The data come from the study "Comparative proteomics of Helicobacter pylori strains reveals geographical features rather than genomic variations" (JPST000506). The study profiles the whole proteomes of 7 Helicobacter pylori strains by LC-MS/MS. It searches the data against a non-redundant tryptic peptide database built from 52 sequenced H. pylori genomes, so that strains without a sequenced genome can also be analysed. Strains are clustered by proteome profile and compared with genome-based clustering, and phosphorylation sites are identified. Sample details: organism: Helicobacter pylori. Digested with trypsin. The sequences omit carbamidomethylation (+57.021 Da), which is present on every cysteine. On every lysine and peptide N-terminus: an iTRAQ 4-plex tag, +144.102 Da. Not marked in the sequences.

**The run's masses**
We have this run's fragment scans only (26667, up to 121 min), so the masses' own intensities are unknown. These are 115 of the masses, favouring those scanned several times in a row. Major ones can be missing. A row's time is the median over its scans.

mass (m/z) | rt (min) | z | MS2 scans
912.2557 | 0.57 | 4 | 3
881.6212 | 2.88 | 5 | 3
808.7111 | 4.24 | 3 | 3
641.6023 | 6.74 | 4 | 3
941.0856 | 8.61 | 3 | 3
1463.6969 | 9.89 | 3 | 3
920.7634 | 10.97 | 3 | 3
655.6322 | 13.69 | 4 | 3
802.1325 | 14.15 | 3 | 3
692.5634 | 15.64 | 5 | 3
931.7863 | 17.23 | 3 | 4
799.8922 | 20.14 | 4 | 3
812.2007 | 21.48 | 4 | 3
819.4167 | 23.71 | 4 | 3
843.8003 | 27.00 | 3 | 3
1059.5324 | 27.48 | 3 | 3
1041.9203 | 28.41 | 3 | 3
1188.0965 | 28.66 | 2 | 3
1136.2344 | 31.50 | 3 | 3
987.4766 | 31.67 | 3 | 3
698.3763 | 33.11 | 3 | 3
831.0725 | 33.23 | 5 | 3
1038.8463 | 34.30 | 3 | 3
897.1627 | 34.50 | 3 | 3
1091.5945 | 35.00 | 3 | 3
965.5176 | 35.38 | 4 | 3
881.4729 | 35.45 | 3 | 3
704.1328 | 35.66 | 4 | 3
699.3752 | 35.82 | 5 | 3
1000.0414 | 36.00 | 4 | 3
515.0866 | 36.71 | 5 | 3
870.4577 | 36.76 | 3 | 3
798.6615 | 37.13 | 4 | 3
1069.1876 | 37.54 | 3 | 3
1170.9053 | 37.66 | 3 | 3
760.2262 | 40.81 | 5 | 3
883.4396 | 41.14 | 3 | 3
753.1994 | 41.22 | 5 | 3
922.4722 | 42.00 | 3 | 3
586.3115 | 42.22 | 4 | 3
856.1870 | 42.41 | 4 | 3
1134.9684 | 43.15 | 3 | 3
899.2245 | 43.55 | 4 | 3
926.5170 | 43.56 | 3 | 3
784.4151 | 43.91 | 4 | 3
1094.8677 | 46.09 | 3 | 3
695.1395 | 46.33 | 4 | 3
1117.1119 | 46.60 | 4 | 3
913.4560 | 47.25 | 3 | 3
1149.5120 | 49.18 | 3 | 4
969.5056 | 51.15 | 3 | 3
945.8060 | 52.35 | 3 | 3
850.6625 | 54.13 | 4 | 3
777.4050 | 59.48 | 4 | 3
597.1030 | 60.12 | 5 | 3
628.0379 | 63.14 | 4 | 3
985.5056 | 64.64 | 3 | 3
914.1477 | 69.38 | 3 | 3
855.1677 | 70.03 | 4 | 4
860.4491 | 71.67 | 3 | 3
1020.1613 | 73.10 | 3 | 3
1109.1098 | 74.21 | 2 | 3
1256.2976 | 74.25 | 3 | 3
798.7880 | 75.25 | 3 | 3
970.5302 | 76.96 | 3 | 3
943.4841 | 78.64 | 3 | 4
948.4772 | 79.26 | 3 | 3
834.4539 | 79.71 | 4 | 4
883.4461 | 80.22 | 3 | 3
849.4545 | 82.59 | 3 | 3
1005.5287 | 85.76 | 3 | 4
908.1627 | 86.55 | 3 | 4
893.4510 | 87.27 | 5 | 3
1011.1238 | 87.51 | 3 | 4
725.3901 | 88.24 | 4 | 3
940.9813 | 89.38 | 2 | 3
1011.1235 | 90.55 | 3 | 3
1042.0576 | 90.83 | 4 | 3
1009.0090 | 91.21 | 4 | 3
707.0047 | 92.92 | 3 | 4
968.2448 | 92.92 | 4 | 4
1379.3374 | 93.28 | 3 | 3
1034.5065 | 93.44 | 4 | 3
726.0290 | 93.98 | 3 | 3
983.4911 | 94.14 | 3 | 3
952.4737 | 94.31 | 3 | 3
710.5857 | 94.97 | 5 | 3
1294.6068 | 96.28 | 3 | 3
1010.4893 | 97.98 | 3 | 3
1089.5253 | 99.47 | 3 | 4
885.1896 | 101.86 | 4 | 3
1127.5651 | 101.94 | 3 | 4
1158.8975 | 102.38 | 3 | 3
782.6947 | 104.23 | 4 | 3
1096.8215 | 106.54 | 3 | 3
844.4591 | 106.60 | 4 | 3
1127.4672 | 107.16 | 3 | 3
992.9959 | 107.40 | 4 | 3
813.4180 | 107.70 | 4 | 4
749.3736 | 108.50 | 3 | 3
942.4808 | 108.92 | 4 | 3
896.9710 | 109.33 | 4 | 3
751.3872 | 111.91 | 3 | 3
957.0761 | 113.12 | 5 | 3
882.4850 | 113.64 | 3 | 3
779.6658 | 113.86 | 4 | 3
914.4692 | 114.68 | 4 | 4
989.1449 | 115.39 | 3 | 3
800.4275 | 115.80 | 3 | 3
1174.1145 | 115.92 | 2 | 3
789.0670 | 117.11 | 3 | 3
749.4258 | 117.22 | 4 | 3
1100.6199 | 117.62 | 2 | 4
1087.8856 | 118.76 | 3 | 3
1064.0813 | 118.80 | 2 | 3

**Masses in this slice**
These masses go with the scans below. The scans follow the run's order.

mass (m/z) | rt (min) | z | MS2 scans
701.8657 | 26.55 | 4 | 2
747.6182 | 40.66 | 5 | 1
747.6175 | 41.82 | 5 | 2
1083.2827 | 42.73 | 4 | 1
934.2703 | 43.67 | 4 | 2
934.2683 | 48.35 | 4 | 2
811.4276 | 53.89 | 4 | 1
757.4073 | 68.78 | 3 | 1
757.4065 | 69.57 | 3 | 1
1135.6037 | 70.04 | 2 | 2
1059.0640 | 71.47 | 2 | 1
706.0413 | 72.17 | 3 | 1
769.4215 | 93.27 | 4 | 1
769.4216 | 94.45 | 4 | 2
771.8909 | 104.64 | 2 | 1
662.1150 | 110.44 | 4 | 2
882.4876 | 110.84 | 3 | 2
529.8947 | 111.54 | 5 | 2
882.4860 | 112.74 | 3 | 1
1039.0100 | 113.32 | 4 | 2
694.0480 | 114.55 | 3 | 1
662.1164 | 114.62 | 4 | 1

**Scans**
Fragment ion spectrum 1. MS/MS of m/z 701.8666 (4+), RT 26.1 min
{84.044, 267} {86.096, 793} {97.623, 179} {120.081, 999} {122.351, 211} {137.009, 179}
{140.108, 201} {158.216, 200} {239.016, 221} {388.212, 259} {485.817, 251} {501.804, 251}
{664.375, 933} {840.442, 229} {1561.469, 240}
Fragment assignments:
- y6, 664.38
- b4(2+), 388.21
- E-H2O immonium, 84.04
- L/I immonium, 86.10
- F immonium, 120.08
Top candidate: DKQDLIFGCEQGVDFVAASFIR at M+1, tentative, 60%; or other, tentative, 40%

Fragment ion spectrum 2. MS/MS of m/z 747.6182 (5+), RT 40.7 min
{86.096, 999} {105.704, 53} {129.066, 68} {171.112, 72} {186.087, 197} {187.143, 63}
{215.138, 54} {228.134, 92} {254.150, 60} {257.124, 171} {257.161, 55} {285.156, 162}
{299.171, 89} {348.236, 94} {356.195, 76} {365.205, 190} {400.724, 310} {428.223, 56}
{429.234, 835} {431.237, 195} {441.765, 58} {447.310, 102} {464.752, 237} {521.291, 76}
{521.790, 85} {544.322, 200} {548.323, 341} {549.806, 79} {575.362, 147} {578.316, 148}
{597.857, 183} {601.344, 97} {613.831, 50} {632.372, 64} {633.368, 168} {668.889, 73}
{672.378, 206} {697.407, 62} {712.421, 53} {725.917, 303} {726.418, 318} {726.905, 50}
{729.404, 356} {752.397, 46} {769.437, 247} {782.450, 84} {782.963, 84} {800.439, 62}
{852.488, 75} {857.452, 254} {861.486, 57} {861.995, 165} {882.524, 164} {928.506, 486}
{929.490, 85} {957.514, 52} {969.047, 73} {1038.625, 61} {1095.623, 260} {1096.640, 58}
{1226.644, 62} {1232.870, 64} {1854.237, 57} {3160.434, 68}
Fragment assignments:
- y2, 348.24
- y3, 447.31
- y4, 575.36
- y5, 712.42
- y6, 769.44
- y7, 882.52
- y7(2+), 441.77
- y9, 1038.63
- y10, 1095.62
- y10(2+), 548.32
- y11(2+), 597.86
- y12(2+), 633.37
- y13(2+), 668.89
- y14(2+), 697.41
- y15(2+), 725.92
- y16(2+), 782.45
- y18(2+), 861.49
- b3, 431.24
- b4, 544.32
- b5, 601.34
- b6, 672.38
- b7, 729.40
- b8, 800.44
- b9, 857.45
- b10, 928.51
- b14, 1226.64
- y18-H2O(2+), 852.49
- int. GA, 129.07
- int. IG, 171.11
- int. GAG, 186.09
- int. LT-CO, 187.14
- int. LT, 215.14
- int. QV, 228.13
- int. GAGA, 257.12
- int. QVG, 285.16
- int. IGAG, 299.17
- int. VLTD, 429.23
- L/I immonium, 86.10
- y15(2+) M+1, 726.42
Top candidate: NTAIGAGAGALGGAVLTDGSTLGTLGGAAVGGVIGHQVGK, firm, 99%

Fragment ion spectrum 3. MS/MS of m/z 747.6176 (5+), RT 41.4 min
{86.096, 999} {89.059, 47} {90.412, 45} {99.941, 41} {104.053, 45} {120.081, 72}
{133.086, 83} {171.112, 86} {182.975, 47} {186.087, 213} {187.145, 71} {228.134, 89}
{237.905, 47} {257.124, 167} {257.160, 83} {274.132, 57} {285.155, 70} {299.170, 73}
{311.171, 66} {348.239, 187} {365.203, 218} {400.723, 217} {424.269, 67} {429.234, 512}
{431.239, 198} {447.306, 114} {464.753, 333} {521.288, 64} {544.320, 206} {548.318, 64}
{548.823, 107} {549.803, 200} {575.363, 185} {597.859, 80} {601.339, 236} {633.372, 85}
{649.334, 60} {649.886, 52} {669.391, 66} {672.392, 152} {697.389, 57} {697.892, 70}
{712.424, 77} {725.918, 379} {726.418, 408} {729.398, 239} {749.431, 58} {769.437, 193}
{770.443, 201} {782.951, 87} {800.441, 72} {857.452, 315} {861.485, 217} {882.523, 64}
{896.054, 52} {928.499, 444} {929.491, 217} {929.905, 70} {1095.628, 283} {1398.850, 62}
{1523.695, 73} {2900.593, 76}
The same precursor as scan 2. Recurring here: that scan's y6, y7, y10, y10(2+), y11(2+), y12(2+), y15(2+) and y18(2+).
Fragment assignments:
- y2, 348.24
- y3, 447.31
- y4, 575.36
- y5, 712.42
- y6, 769.44
- y7, 882.52
- y10, 1095.63
- y10(2+), 548.32
- y11(2+), 597.86
- y12(2+), 633.37
- y15(2+), 725.92
- y18(2+), 861.49
- b3, 431.24
- b4, 544.32
- b5, 601.34
- b6, 672.39
- b7, 729.40
- b8, 800.44
- b9, 857.45
- b10, 928.50
- int. IG, 171.11
- int. GAG, 186.09
- int. QV, 228.13
- int. GAGA, 257.12
- int. QVG, 285.16
- int. IGAG, 299.17
- int. VLTD, 429.23
- L/I immonium, 86.10
- y15(2+) M+1, 726.42
Top candidate: NTAIGAGAGALGGAVLTDGSTLGTLGGAAVGGVIGHQVGK, good, 90%

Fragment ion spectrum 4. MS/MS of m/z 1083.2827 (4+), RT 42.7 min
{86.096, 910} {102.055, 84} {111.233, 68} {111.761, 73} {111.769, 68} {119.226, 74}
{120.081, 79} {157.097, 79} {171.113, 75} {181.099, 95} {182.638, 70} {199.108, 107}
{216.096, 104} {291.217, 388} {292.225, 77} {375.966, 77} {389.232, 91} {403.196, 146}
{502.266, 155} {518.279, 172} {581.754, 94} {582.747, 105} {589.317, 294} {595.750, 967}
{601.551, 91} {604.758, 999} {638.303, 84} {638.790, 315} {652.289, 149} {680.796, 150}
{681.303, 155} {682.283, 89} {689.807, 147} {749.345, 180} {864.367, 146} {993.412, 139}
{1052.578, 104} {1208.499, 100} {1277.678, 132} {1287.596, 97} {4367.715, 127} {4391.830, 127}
Fragment assignments:
- y1, 291.22
- y8, 1052.58
- y10, 1277.68
- b2, 389.23
- b3, 518.28
- b4, 589.32
- b5, 749.35
- b6, 864.37
- b7, 993.41
- b9, 1208.50
- int. PTFG, 403.20
- int. PTFGV, 502.27
- L/I immonium, 86.10
- E immonium, 102.06
- F immonium, 120.08
Top candidate: MIEACDENTIGVVPTFGVTYTGNYEFPQPLHDALDK, good, 90%

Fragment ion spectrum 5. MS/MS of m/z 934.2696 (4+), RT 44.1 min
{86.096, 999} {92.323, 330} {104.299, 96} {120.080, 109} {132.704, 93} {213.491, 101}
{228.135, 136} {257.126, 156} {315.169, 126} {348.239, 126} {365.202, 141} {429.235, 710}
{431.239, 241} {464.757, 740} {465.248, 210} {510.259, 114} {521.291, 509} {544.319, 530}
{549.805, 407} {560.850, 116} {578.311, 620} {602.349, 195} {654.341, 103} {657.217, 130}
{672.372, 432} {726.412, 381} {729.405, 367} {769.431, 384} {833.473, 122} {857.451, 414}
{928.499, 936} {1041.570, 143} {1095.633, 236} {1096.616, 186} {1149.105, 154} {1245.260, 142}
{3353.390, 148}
Same neutral mass as scan 3, at another charge, but 3 min later. Shared peaks include that scan's b3, b4, b7, b9, b10, y2, y6 and y10.
Fragment assignments:
- y2, 348.24
- y6, 769.43
- y10, 1095.63
- b3, 431.24
- b4, 544.32
- b6, 672.37
- b7, 729.41
- b9, 857.45
- b10, 928.50
- b11, 1041.57
- int. QV, 228.14
- int. VLTD, 429.24
- L/I immonium, 86.10
Top candidate: NTAIGAGAGALGGAVLTDGSTLGTLGGAAVGGVIGHQVGK, good, 90%

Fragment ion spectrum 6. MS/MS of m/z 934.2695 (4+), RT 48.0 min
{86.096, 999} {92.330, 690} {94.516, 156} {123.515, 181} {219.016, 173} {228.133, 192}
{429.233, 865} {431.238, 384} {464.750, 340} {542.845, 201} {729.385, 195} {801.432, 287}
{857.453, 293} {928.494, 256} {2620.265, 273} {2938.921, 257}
Same precursor as scan 5, but 4 min later. Recurring here: scan 5's b3, b9 and b10.
Fragment assignments:
- b3, 431.24
- b9, 857.45
- b10, 928.49
- int. LGG, 228.13
- int. VLTD, 429.23
- L/I immonium, 86.10
Top candidate: NTAIGAGAGALGGAVLTDGSTLGTLGGAAVGGVIGHQVGK, tentative, 60%; or other, tentative, 40%

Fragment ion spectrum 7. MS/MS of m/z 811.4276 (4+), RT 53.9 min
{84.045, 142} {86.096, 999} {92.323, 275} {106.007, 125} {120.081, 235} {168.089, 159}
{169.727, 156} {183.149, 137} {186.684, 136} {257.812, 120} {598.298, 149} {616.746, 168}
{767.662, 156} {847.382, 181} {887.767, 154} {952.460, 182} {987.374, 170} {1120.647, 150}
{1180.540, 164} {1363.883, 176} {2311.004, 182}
Fragment assignments:
- y10(2+), 598.30
- b7, 847.38
- E-H2O immonium, 84.05
- L/I immonium, 86.10
- F immonium, 120.08
Top candidate: GTAETDQLAPIVPLNPGDLTFLGGEDGQK at M+1, tentative, 50%; or GTAETDQLAPIVPLN[Deamidated]PGDLTFLGGEDGQK, speculative, 5%; or other, tentative, 45%
Either deamidation, or the instrument picked a heavier isotope.

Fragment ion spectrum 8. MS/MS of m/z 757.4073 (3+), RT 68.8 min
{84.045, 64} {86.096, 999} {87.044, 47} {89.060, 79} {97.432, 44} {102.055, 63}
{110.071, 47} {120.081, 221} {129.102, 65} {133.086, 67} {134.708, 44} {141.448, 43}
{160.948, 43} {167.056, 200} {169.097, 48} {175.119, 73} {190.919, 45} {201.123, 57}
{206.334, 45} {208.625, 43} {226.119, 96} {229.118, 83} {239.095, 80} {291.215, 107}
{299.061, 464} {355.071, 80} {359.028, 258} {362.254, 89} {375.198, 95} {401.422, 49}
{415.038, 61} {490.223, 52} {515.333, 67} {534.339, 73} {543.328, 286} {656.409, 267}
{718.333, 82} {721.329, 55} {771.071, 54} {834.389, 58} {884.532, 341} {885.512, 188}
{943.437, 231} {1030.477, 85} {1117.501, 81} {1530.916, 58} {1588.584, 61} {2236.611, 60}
Fragment assignments:
- y1, 175.12
- y3, 375.20
- y4, 490.22
- y6, 718.33
- y8, 943.44
- y9, 1030.48
- y10, 1117.50
- b4, 543.33
- b5, 656.41
- b7, 884.53
- a4, 515.33
- int. LD-CO, 201.12
- int. PQ, 226.12
- int. LD, 229.12
- E-H2O immonium, 84.05
- L/I immonium, 86.10
- E immonium, 102.06
Top candidate: IDGILLDLGVSSPQLDDAER, firm, 99%

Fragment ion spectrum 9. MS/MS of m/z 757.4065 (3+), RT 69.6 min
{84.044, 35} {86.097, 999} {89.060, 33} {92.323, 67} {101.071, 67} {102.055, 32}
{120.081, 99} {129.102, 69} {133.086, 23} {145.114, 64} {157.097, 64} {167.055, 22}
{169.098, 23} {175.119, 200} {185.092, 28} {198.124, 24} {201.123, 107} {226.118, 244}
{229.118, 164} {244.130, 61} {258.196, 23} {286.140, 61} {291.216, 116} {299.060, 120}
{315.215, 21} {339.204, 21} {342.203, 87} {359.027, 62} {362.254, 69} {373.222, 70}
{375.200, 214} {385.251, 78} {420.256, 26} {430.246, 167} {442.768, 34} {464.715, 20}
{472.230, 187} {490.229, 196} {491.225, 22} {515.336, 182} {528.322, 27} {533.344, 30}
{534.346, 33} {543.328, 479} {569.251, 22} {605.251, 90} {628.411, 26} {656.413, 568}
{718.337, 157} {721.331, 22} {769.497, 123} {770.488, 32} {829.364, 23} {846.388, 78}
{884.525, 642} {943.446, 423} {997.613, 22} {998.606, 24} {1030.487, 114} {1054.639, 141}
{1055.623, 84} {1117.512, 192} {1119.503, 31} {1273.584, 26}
The same precursor as scan 8. Recurring here: that scan's b7, y1, y3, y4, y6, y8, y9 and y10.
Fragment assignments:
- y1, 175.12
- y3, 375.20
- y4, 490.23
- y5, 605.25
- y6, 718.34
- y7, 846.39
- y8, 943.45
- y8(2+), 472.23
- y9, 1030.49
- y10, 1117.51
- y12, 1273.58
- b1, 258.20
- b2, 373.22
- b3, 430.25
- b4, 543.33
- b5, 656.41
- b6, 769.50
- b7, 884.53
- b8, 997.61
- b9, 1054.64
- y7-NH3, 829.36
- a4, 515.34
- int. GV-CO, 129.10
- int. GV, 157.10
- int. SP, 185.09
- int. PQ-CO, 198.12
- int. LD-CO, 201.12
- int. PQ, 226.12
- int. LD, 229.12
- int. GVS, 244.13
- int. DGI, 286.14
- int. PQL, 339.20
- int. LLD, 342.20
- E-H2O immonium, 84.04
- L/I immonium, 86.10
- Q immonium, 101.07
- E immonium, 102.06
Top candidate: IDGILLDLGVSSPQLDDAER, firm, 99%

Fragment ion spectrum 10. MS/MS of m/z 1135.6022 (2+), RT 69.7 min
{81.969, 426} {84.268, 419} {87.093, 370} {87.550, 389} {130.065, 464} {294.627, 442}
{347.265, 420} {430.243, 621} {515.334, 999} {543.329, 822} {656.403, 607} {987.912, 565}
The same neutral mass as scan 9, at another charge and at about the same time. Shared peaks include that scan's b3, b4 and b5.
Fragment assignments:
- b3, 430.24
- b4, 543.33
- b5, 656.40
- a4, 515.33
Top candidate: IDGILLDLGVSSPQLDDAER, tentative, 60%; or other, tentative, 40%

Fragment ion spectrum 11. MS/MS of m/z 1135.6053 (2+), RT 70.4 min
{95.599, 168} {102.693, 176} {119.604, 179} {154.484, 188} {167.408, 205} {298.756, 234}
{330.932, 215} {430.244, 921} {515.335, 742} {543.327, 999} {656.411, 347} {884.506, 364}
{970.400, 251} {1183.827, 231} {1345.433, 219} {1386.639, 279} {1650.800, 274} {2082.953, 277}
The same neutral mass as scan 9, at another charge. Recurring here: that scan's b3, b4, b5 and b7.
Fragment assignments:
- b3, 430.24
- b4, 543.33
- b5, 656.41
- b7, 884.51
Top candidate: IDGILLDLGVSSPQLDDAER, tentative, 60%; or other, tentative, 40%

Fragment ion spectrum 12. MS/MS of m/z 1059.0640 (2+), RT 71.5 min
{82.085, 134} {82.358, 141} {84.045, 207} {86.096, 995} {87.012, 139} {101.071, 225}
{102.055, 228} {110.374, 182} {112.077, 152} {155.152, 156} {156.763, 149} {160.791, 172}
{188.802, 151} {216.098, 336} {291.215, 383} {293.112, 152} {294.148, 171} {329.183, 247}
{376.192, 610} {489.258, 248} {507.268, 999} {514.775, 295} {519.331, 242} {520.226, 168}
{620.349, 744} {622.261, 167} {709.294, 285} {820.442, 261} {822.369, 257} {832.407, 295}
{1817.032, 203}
Fragment assignments:
- y1, 291.22
- y3, 519.33
- b3, 507.27
- b4, 620.35
- b6, 820.44
- b3-H2O, 489.26
- int. SQ, 216.10
- int. YE, 293.11
- int. SQL, 329.18
- E-H2O immonium, 84.05
- L/I immonium, 86.10
- Q immonium, 101.07
- E immonium, 102.06
Top candidate: FSQLAEAYEVLSDEVK at M+1, fair, 75%; or other, speculative, 25%

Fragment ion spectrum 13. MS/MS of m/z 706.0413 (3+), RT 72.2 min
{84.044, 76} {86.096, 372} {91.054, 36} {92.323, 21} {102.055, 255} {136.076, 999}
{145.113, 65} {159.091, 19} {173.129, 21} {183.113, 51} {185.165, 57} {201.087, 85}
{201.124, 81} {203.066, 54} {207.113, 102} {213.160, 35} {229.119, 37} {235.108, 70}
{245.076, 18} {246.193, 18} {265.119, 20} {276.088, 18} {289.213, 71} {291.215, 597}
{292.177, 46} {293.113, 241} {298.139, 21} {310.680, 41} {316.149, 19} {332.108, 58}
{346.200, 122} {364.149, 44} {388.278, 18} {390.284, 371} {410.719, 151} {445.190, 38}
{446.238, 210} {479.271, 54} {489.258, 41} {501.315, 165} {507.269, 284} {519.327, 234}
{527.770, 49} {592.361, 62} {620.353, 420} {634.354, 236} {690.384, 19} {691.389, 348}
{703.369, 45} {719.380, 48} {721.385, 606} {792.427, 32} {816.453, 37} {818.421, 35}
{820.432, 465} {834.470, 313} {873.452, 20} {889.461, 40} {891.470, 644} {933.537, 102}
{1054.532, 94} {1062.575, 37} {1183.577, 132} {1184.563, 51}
Fragment assignments:
- y1, 291.22
- y2, 390.28
- y3, 519.33
- y4, 634.35
- y5, 721.39
- y6, 834.47
- y7, 933.54
- y8, 1062.58
- b1, 292.18
- b3, 507.27
- b4, 620.35
- b5, 691.39
- b6, 820.43
- b7, 891.47
- b8, 1054.53
- b9, 1183.58
- y3-H2O, 501.32
- y5-H2O, 703.37
- y6-H2O, 816.45
- b3-H2O, 489.26
- b7-H2O, 873.45
- a3, 479.27
- a4, 592.36
- int. LS-CO, 173.13
- int. LS-H2O, 183.11
- int. VL-CO, 185.17
- int. AE, 201.09
- int. LS, 201.12
- int. SD, 203.07
- int. AY-CO, 207.11
- int. VL, 213.16
- int. EV, 229.12
- int. AY, 235.11
- int. DE, 245.08
- int. YE-CO, 265.12
- int. YE, 293.11
- int. LSD-H2O, 298.14
- int. LSD, 316.15
- int. SDE, 332.11
- int. EAY, 364.15
- int. LSDE, 445.19
- E-H2O immonium, 84.04
- L/I immonium, 86.10
- E immonium, 102.06
- Y immonium, 136.08
Top candidate: FSQLAEAYEVLSDEVK, firm, 99%

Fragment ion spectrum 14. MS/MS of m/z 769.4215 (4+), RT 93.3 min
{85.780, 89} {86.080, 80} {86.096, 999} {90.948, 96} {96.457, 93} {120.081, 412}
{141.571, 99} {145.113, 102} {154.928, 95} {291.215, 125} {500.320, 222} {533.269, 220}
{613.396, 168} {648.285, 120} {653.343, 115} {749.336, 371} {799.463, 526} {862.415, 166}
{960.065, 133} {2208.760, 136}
Fragment assignments:
- y5, 533.27
- y6, 648.29
- y7, 749.34
- y8, 862.42
- b3, 500.32
- b4, 613.40
- b6, 799.46
- b15-H2O(2+), 960.07
- L/I immonium, 86.10
- F immonium, 120.08
Top candidate: ILEIEGLPDLKVEQAFELTDASAER, good, 90%

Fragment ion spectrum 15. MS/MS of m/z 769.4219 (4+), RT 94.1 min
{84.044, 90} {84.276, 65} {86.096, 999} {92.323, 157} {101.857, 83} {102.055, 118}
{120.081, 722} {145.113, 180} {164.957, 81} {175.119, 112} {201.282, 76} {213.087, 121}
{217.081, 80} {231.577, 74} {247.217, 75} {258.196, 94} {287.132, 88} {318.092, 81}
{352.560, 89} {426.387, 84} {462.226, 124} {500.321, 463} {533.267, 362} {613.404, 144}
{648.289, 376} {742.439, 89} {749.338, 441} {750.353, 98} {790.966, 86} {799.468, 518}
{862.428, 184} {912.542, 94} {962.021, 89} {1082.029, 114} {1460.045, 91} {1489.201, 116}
Same precursor as scan 14. The peaks in common include scan 14's b3, b4, b6, y5, y6, y7 and y8.
Fragment assignments:
- y1, 175.12
- y4, 462.23
- y5, 533.27
- y6, 648.29
- y7, 749.34
- y8, 862.43
- b1, 258.20
- b3, 500.32
- b4, 613.40
- b5, 742.44
- b6, 799.47
- b7, 912.54
- y2-NH3, 287.13
- int. PD, 213.09
- int. TD, 217.08
- E-H2O immonium, 84.04
- L/I immonium, 86.10
- E immonium, 102.06
- F immonium, 120.08
Top candidate: ILEIEGLPDLKVEQAFELTDASAER, firm, 99%

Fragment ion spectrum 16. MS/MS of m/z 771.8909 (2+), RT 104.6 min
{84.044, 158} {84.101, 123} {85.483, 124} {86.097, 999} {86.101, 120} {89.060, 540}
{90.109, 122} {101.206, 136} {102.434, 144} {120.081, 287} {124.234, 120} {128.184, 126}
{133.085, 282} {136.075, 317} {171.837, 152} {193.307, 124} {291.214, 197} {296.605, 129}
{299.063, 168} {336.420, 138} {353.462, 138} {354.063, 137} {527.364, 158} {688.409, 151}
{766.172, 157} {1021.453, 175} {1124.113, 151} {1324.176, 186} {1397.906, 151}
Fragment assignments: none made
Top candidate: no peptide assigned

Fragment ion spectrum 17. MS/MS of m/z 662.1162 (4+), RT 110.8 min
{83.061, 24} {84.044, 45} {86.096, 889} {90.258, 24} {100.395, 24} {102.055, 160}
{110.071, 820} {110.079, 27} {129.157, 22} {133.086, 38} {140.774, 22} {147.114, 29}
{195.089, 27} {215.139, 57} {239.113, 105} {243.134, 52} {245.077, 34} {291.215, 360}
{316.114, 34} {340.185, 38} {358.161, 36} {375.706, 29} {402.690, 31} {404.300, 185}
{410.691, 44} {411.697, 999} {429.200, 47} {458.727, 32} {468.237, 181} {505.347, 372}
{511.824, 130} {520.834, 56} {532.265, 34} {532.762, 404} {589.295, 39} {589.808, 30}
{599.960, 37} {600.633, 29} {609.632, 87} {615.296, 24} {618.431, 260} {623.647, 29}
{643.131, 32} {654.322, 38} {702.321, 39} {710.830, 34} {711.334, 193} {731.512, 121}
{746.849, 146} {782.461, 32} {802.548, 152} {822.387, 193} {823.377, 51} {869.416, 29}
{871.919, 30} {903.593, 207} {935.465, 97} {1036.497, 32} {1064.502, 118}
Fragment assignments:
- y1, 291.22
- y2, 404.30
- y3, 505.35
- y4, 618.43
- y5, 731.51
- y6, 802.55
- y7, 903.59
- y8(2+), 520.83
- b5, 822.39
- b5(2+), 411.70
- b6, 935.47
- b6(2+), 468.24
- b7, 1064.50
- b7(2+), 532.76
- b8(2+), 589.30
- b10(2+), 711.33
- b11(2+), 746.85
- b13(2+), 871.92
- b14(3+), 615.30
- y8-H2O(2+), 511.82
- y13-H2O(2+), 782.46
- b5-H2O(2+), 402.69
- b10-H2O(2+), 702.32
- int. LT, 215.14
- int. HT, 239.11
- int. LE, 243.13
- int. ED, 245.08
- int. EDA, 316.11
- int. EDL, 358.16
- E-H2O immonium, 84.04
- L/I immonium, 86.10
- E immonium, 102.06
- H immonium, 110.07
Top candidate: RYNEDLELEDAIHTAILTLK, firm, 99%

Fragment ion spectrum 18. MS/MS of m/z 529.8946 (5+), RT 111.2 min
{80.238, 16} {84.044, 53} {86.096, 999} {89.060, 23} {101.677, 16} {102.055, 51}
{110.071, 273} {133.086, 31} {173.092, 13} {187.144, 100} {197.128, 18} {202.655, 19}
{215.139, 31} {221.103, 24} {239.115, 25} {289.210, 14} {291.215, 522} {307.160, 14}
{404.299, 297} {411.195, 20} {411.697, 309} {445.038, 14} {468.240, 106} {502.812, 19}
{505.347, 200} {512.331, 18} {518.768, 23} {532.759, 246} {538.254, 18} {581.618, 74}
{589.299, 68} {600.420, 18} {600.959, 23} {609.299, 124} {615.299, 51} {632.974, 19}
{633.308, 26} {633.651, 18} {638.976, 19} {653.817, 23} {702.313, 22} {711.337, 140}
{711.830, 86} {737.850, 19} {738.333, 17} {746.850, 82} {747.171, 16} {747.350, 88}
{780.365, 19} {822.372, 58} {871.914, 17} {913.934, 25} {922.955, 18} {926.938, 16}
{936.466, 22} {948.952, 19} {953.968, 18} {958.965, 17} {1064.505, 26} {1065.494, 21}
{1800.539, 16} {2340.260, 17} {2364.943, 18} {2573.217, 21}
The same neutral mass as scan 17, in a different charge state and at about the same time. Recurring here: that scan's b8(2+), b10(2+), b11(2+), b13(2+), b14(3+), y1, y2 and y3.
Fragment assignments:
- y1, 291.22
- y2, 404.30
- y2(2+), 202.66
- y3, 505.35
- b5, 822.37
- b5(2+), 411.70
- b6(2+), 468.24
- b7, 1064.51
- b7(2+), 532.76
- b8(2+), 589.30
- b9(2+), 653.82
- b10(2+), 711.34
- b11(2+), 746.85
- b13(2+), 871.91
- b13(3+), 581.62
- b14(3+), 615.30
- b15(3+), 638.98
- y4-H2O, 600.42
- b11-H2O(2+), 737.85
- b11-NH3(2+), 738.33
- b14-NH3(2+), 913.93
- b15-H2O(2+), 948.95
- int. TA, 173.09
- int. LT-CO, 187.14
- int. LT-H2O, 197.13
- int. LT, 215.14
- int. HT-H2O, 221.10
- int. HT, 239.12
- E-H2O immonium, 84.04
- L/I immonium, 86.10
- E immonium, 102.06
- H immonium, 110.07
- b11(2+) M+1, 747.35
Top candidate: RYNEDLELEDAIHTAILTLK, firm, 99%

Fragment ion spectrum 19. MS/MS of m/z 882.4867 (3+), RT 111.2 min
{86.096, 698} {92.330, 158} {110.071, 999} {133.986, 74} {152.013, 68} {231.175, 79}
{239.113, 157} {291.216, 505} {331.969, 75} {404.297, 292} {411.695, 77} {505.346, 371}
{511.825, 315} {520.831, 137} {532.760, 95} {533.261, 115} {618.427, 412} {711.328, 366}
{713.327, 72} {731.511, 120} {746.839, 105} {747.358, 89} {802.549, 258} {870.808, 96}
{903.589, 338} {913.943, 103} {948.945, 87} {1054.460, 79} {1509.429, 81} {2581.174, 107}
The same neutral mass as scan 18, in a different charge state and at about the same time. The peaks in common include scan 18's b5(2+), b7(2+), b10(2+), y1, y2 and y3.
Fragment assignments:
- y1, 291.22
- y2, 404.30
- y3, 505.35
- y4, 618.43
- y5, 731.51
- y6, 802.55
- y7, 903.59
- y8(2+), 520.83
- b5(2+), 411.70
- b7(2+), 532.76
- b10(2+), 711.33
- y8-H2O(2+), 511.83
- b14-NH3(2+), 913.94
- int. HT, 239.11
- L/I immonium, 86.10
- H immonium, 110.07
- b7(2+) M+1, 533.26
Top candidate: RYNEDLELEDAIHTAILTLK, firm, 99%

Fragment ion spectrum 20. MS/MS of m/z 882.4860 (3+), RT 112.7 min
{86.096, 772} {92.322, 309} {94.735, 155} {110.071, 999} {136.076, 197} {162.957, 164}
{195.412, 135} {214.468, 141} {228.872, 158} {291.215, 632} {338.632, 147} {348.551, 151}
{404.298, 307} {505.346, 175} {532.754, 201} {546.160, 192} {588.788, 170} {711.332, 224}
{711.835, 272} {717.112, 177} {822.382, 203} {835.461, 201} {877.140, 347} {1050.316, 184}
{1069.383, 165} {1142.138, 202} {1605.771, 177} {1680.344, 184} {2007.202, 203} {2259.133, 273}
Same neutral mass as scan 18, at another charge, but 2 min later. Shared peaks include that scan's b5, b7(2+), b10(2+), y1, y2 and y3.
Fragment assignments:
- y1, 291.22
- y2, 404.30
- y3, 505.35
- b5, 822.38
- b7(2+), 532.75
- b10(2+), 711.33
- b12, 1605.77
- L/I immonium, 86.10
- H immonium, 110.07
- Y immonium, 136.08
- b10(2+) M+1, 711.84
Top candidate: RYNEDLELEDAIHTAILTLK, good, 90%

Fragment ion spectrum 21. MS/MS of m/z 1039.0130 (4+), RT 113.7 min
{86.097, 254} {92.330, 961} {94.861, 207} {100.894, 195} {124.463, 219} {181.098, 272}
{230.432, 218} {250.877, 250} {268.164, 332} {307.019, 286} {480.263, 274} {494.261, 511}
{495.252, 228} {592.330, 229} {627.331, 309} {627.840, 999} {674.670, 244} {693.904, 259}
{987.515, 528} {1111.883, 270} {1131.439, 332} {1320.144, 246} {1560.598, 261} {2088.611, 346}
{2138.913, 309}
Fragment assignments:
- b8, 987.52
- b8(2+), 494.26
- b11(2+), 627.84
- int. PVA, 268.16
- L/I immonium, 86.10
Top candidate: ALAHFM[Oxidation]GVPVAIAPTIASTDAPCSALSVIYTDEGEFDR, tentative, 60%; or other, tentative, 40%

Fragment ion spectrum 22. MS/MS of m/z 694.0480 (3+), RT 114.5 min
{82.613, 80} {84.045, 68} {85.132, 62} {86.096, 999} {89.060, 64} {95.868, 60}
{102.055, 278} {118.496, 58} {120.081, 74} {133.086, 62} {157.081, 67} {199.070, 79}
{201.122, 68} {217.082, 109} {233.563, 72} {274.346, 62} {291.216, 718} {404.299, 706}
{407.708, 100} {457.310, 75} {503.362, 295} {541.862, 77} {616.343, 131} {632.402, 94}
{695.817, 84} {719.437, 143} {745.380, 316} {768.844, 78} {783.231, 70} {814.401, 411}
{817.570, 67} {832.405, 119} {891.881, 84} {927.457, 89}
Fragment assignments:
- y1, 291.22
- y2, 404.30
- y3, 503.36
- y4, 632.40
- y5, 719.44
- b4, 616.34
- b5, 745.38
- b6, 832.41
- b6-H2O, 814.40
- int. ES-H2O, 199.07
- int. SL, 201.12
- int. ES, 217.08
- E-H2O immonium, 84.05
- L/I immonium, 86.10
- E immonium, 102.06
Top candidate: QTELESLSSELSEVLK, firm, 99%

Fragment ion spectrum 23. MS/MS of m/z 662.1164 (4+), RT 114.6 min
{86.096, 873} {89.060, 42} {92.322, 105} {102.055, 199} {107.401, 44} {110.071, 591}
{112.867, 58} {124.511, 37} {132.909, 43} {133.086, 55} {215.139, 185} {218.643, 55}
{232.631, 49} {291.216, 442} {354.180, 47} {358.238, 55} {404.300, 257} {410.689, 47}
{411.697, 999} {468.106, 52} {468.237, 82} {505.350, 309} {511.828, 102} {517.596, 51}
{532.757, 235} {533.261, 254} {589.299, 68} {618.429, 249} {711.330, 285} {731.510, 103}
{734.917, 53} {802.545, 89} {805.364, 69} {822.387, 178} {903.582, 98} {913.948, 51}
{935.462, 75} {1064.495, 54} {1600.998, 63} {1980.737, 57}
The same neutral mass as scan 18, in a different charge state, but 3 min later. Recurring here: scan 18's b6(2+), b7, b7(2+), b8(2+), b10(2+), y1, y2 and y3.
Fragment assignments:
- y1, 291.22
- y2, 404.30
- y3, 505.35
- y4, 618.43
- y5, 731.51
- y6, 802.55
- y7, 903.58
- y12(2+), 734.92
- b4(2+), 354.18
- b5, 822.39
- b5(2+), 411.70
- b6, 935.46
- b6(2+), 468.24
- b7, 1064.50
- b7(2+), 532.76
- b8(2+), 589.30
- b10(2+), 711.33
- y8-H2O(2+), 511.83
- b5-NH3, 805.36
- b14-NH3(2+), 913.95
- int. LT, 215.14
- L/I immonium, 86.10
- E immonium, 102.06
- H immonium, 110.07
- b7(2+) M+1, 533.26
Top candidate: RYNEDLELEDAIHTAILTLK, firm, 99%

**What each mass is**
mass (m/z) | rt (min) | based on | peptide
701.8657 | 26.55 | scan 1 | DKQDLIFGCEQGVDFVAASFIR at M+1 (uncertain)
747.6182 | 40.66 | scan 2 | NTAIGAGAGALGGAVLTDGSTLGTLGGAAVGGVIGHQVGK
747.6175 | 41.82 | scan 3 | NTAIGAGAGALGGAVLTDGSTLGTLGGAAVGGVIGHQVGK
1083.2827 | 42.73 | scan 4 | MIEACDENTIGVVPTFGVTYTGNYEFPQPLHDALDK
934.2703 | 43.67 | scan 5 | NTAIGAGAGALGGAVLTDGSTLGTLGGAAVGGVIGHQVGK
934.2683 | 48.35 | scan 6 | NTAIGAGAGALGGAVLTDGSTLGTLGGAAVGGVIGHQVGK (uncertain)
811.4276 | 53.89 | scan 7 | GTAETDQLAPIVPLNPGDLTFLGGEDGQK at M+1 (uncertain)
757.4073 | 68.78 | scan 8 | IDGILLDLGVSSPQLDDAER
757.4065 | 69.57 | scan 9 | IDGILLDLGVSSPQLDDAER
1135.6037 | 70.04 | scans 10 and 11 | IDGILLDLGVSSPQLDDAER (uncertain)
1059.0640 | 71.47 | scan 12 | FSQLAEAYEVLSDEVK at M+1 (uncertain)
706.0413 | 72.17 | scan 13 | FSQLAEAYEVLSDEVK
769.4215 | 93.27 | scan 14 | ILEIEGLPDLKVEQAFELTDASAER
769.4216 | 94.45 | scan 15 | ILEIEGLPDLKVEQAFELTDASAER
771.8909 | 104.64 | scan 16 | no label
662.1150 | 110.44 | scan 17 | RYNEDLELEDAIHTAILTLK
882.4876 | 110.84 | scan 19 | RYNEDLELEDAIHTAILTLK
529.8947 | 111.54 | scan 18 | RYNEDLELEDAIHTAILTLK
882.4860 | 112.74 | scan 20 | RYNEDLELEDAIHTAILTLK
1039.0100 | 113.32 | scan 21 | ALAHFM[Oxidation]GVPVAIAPTIASTDAPCSALSVIYTDEGEFDR (uncertain)
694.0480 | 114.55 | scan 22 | QTELESLSSELSEVLK
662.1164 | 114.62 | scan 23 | RYNEDLELEDAIHTAILTLK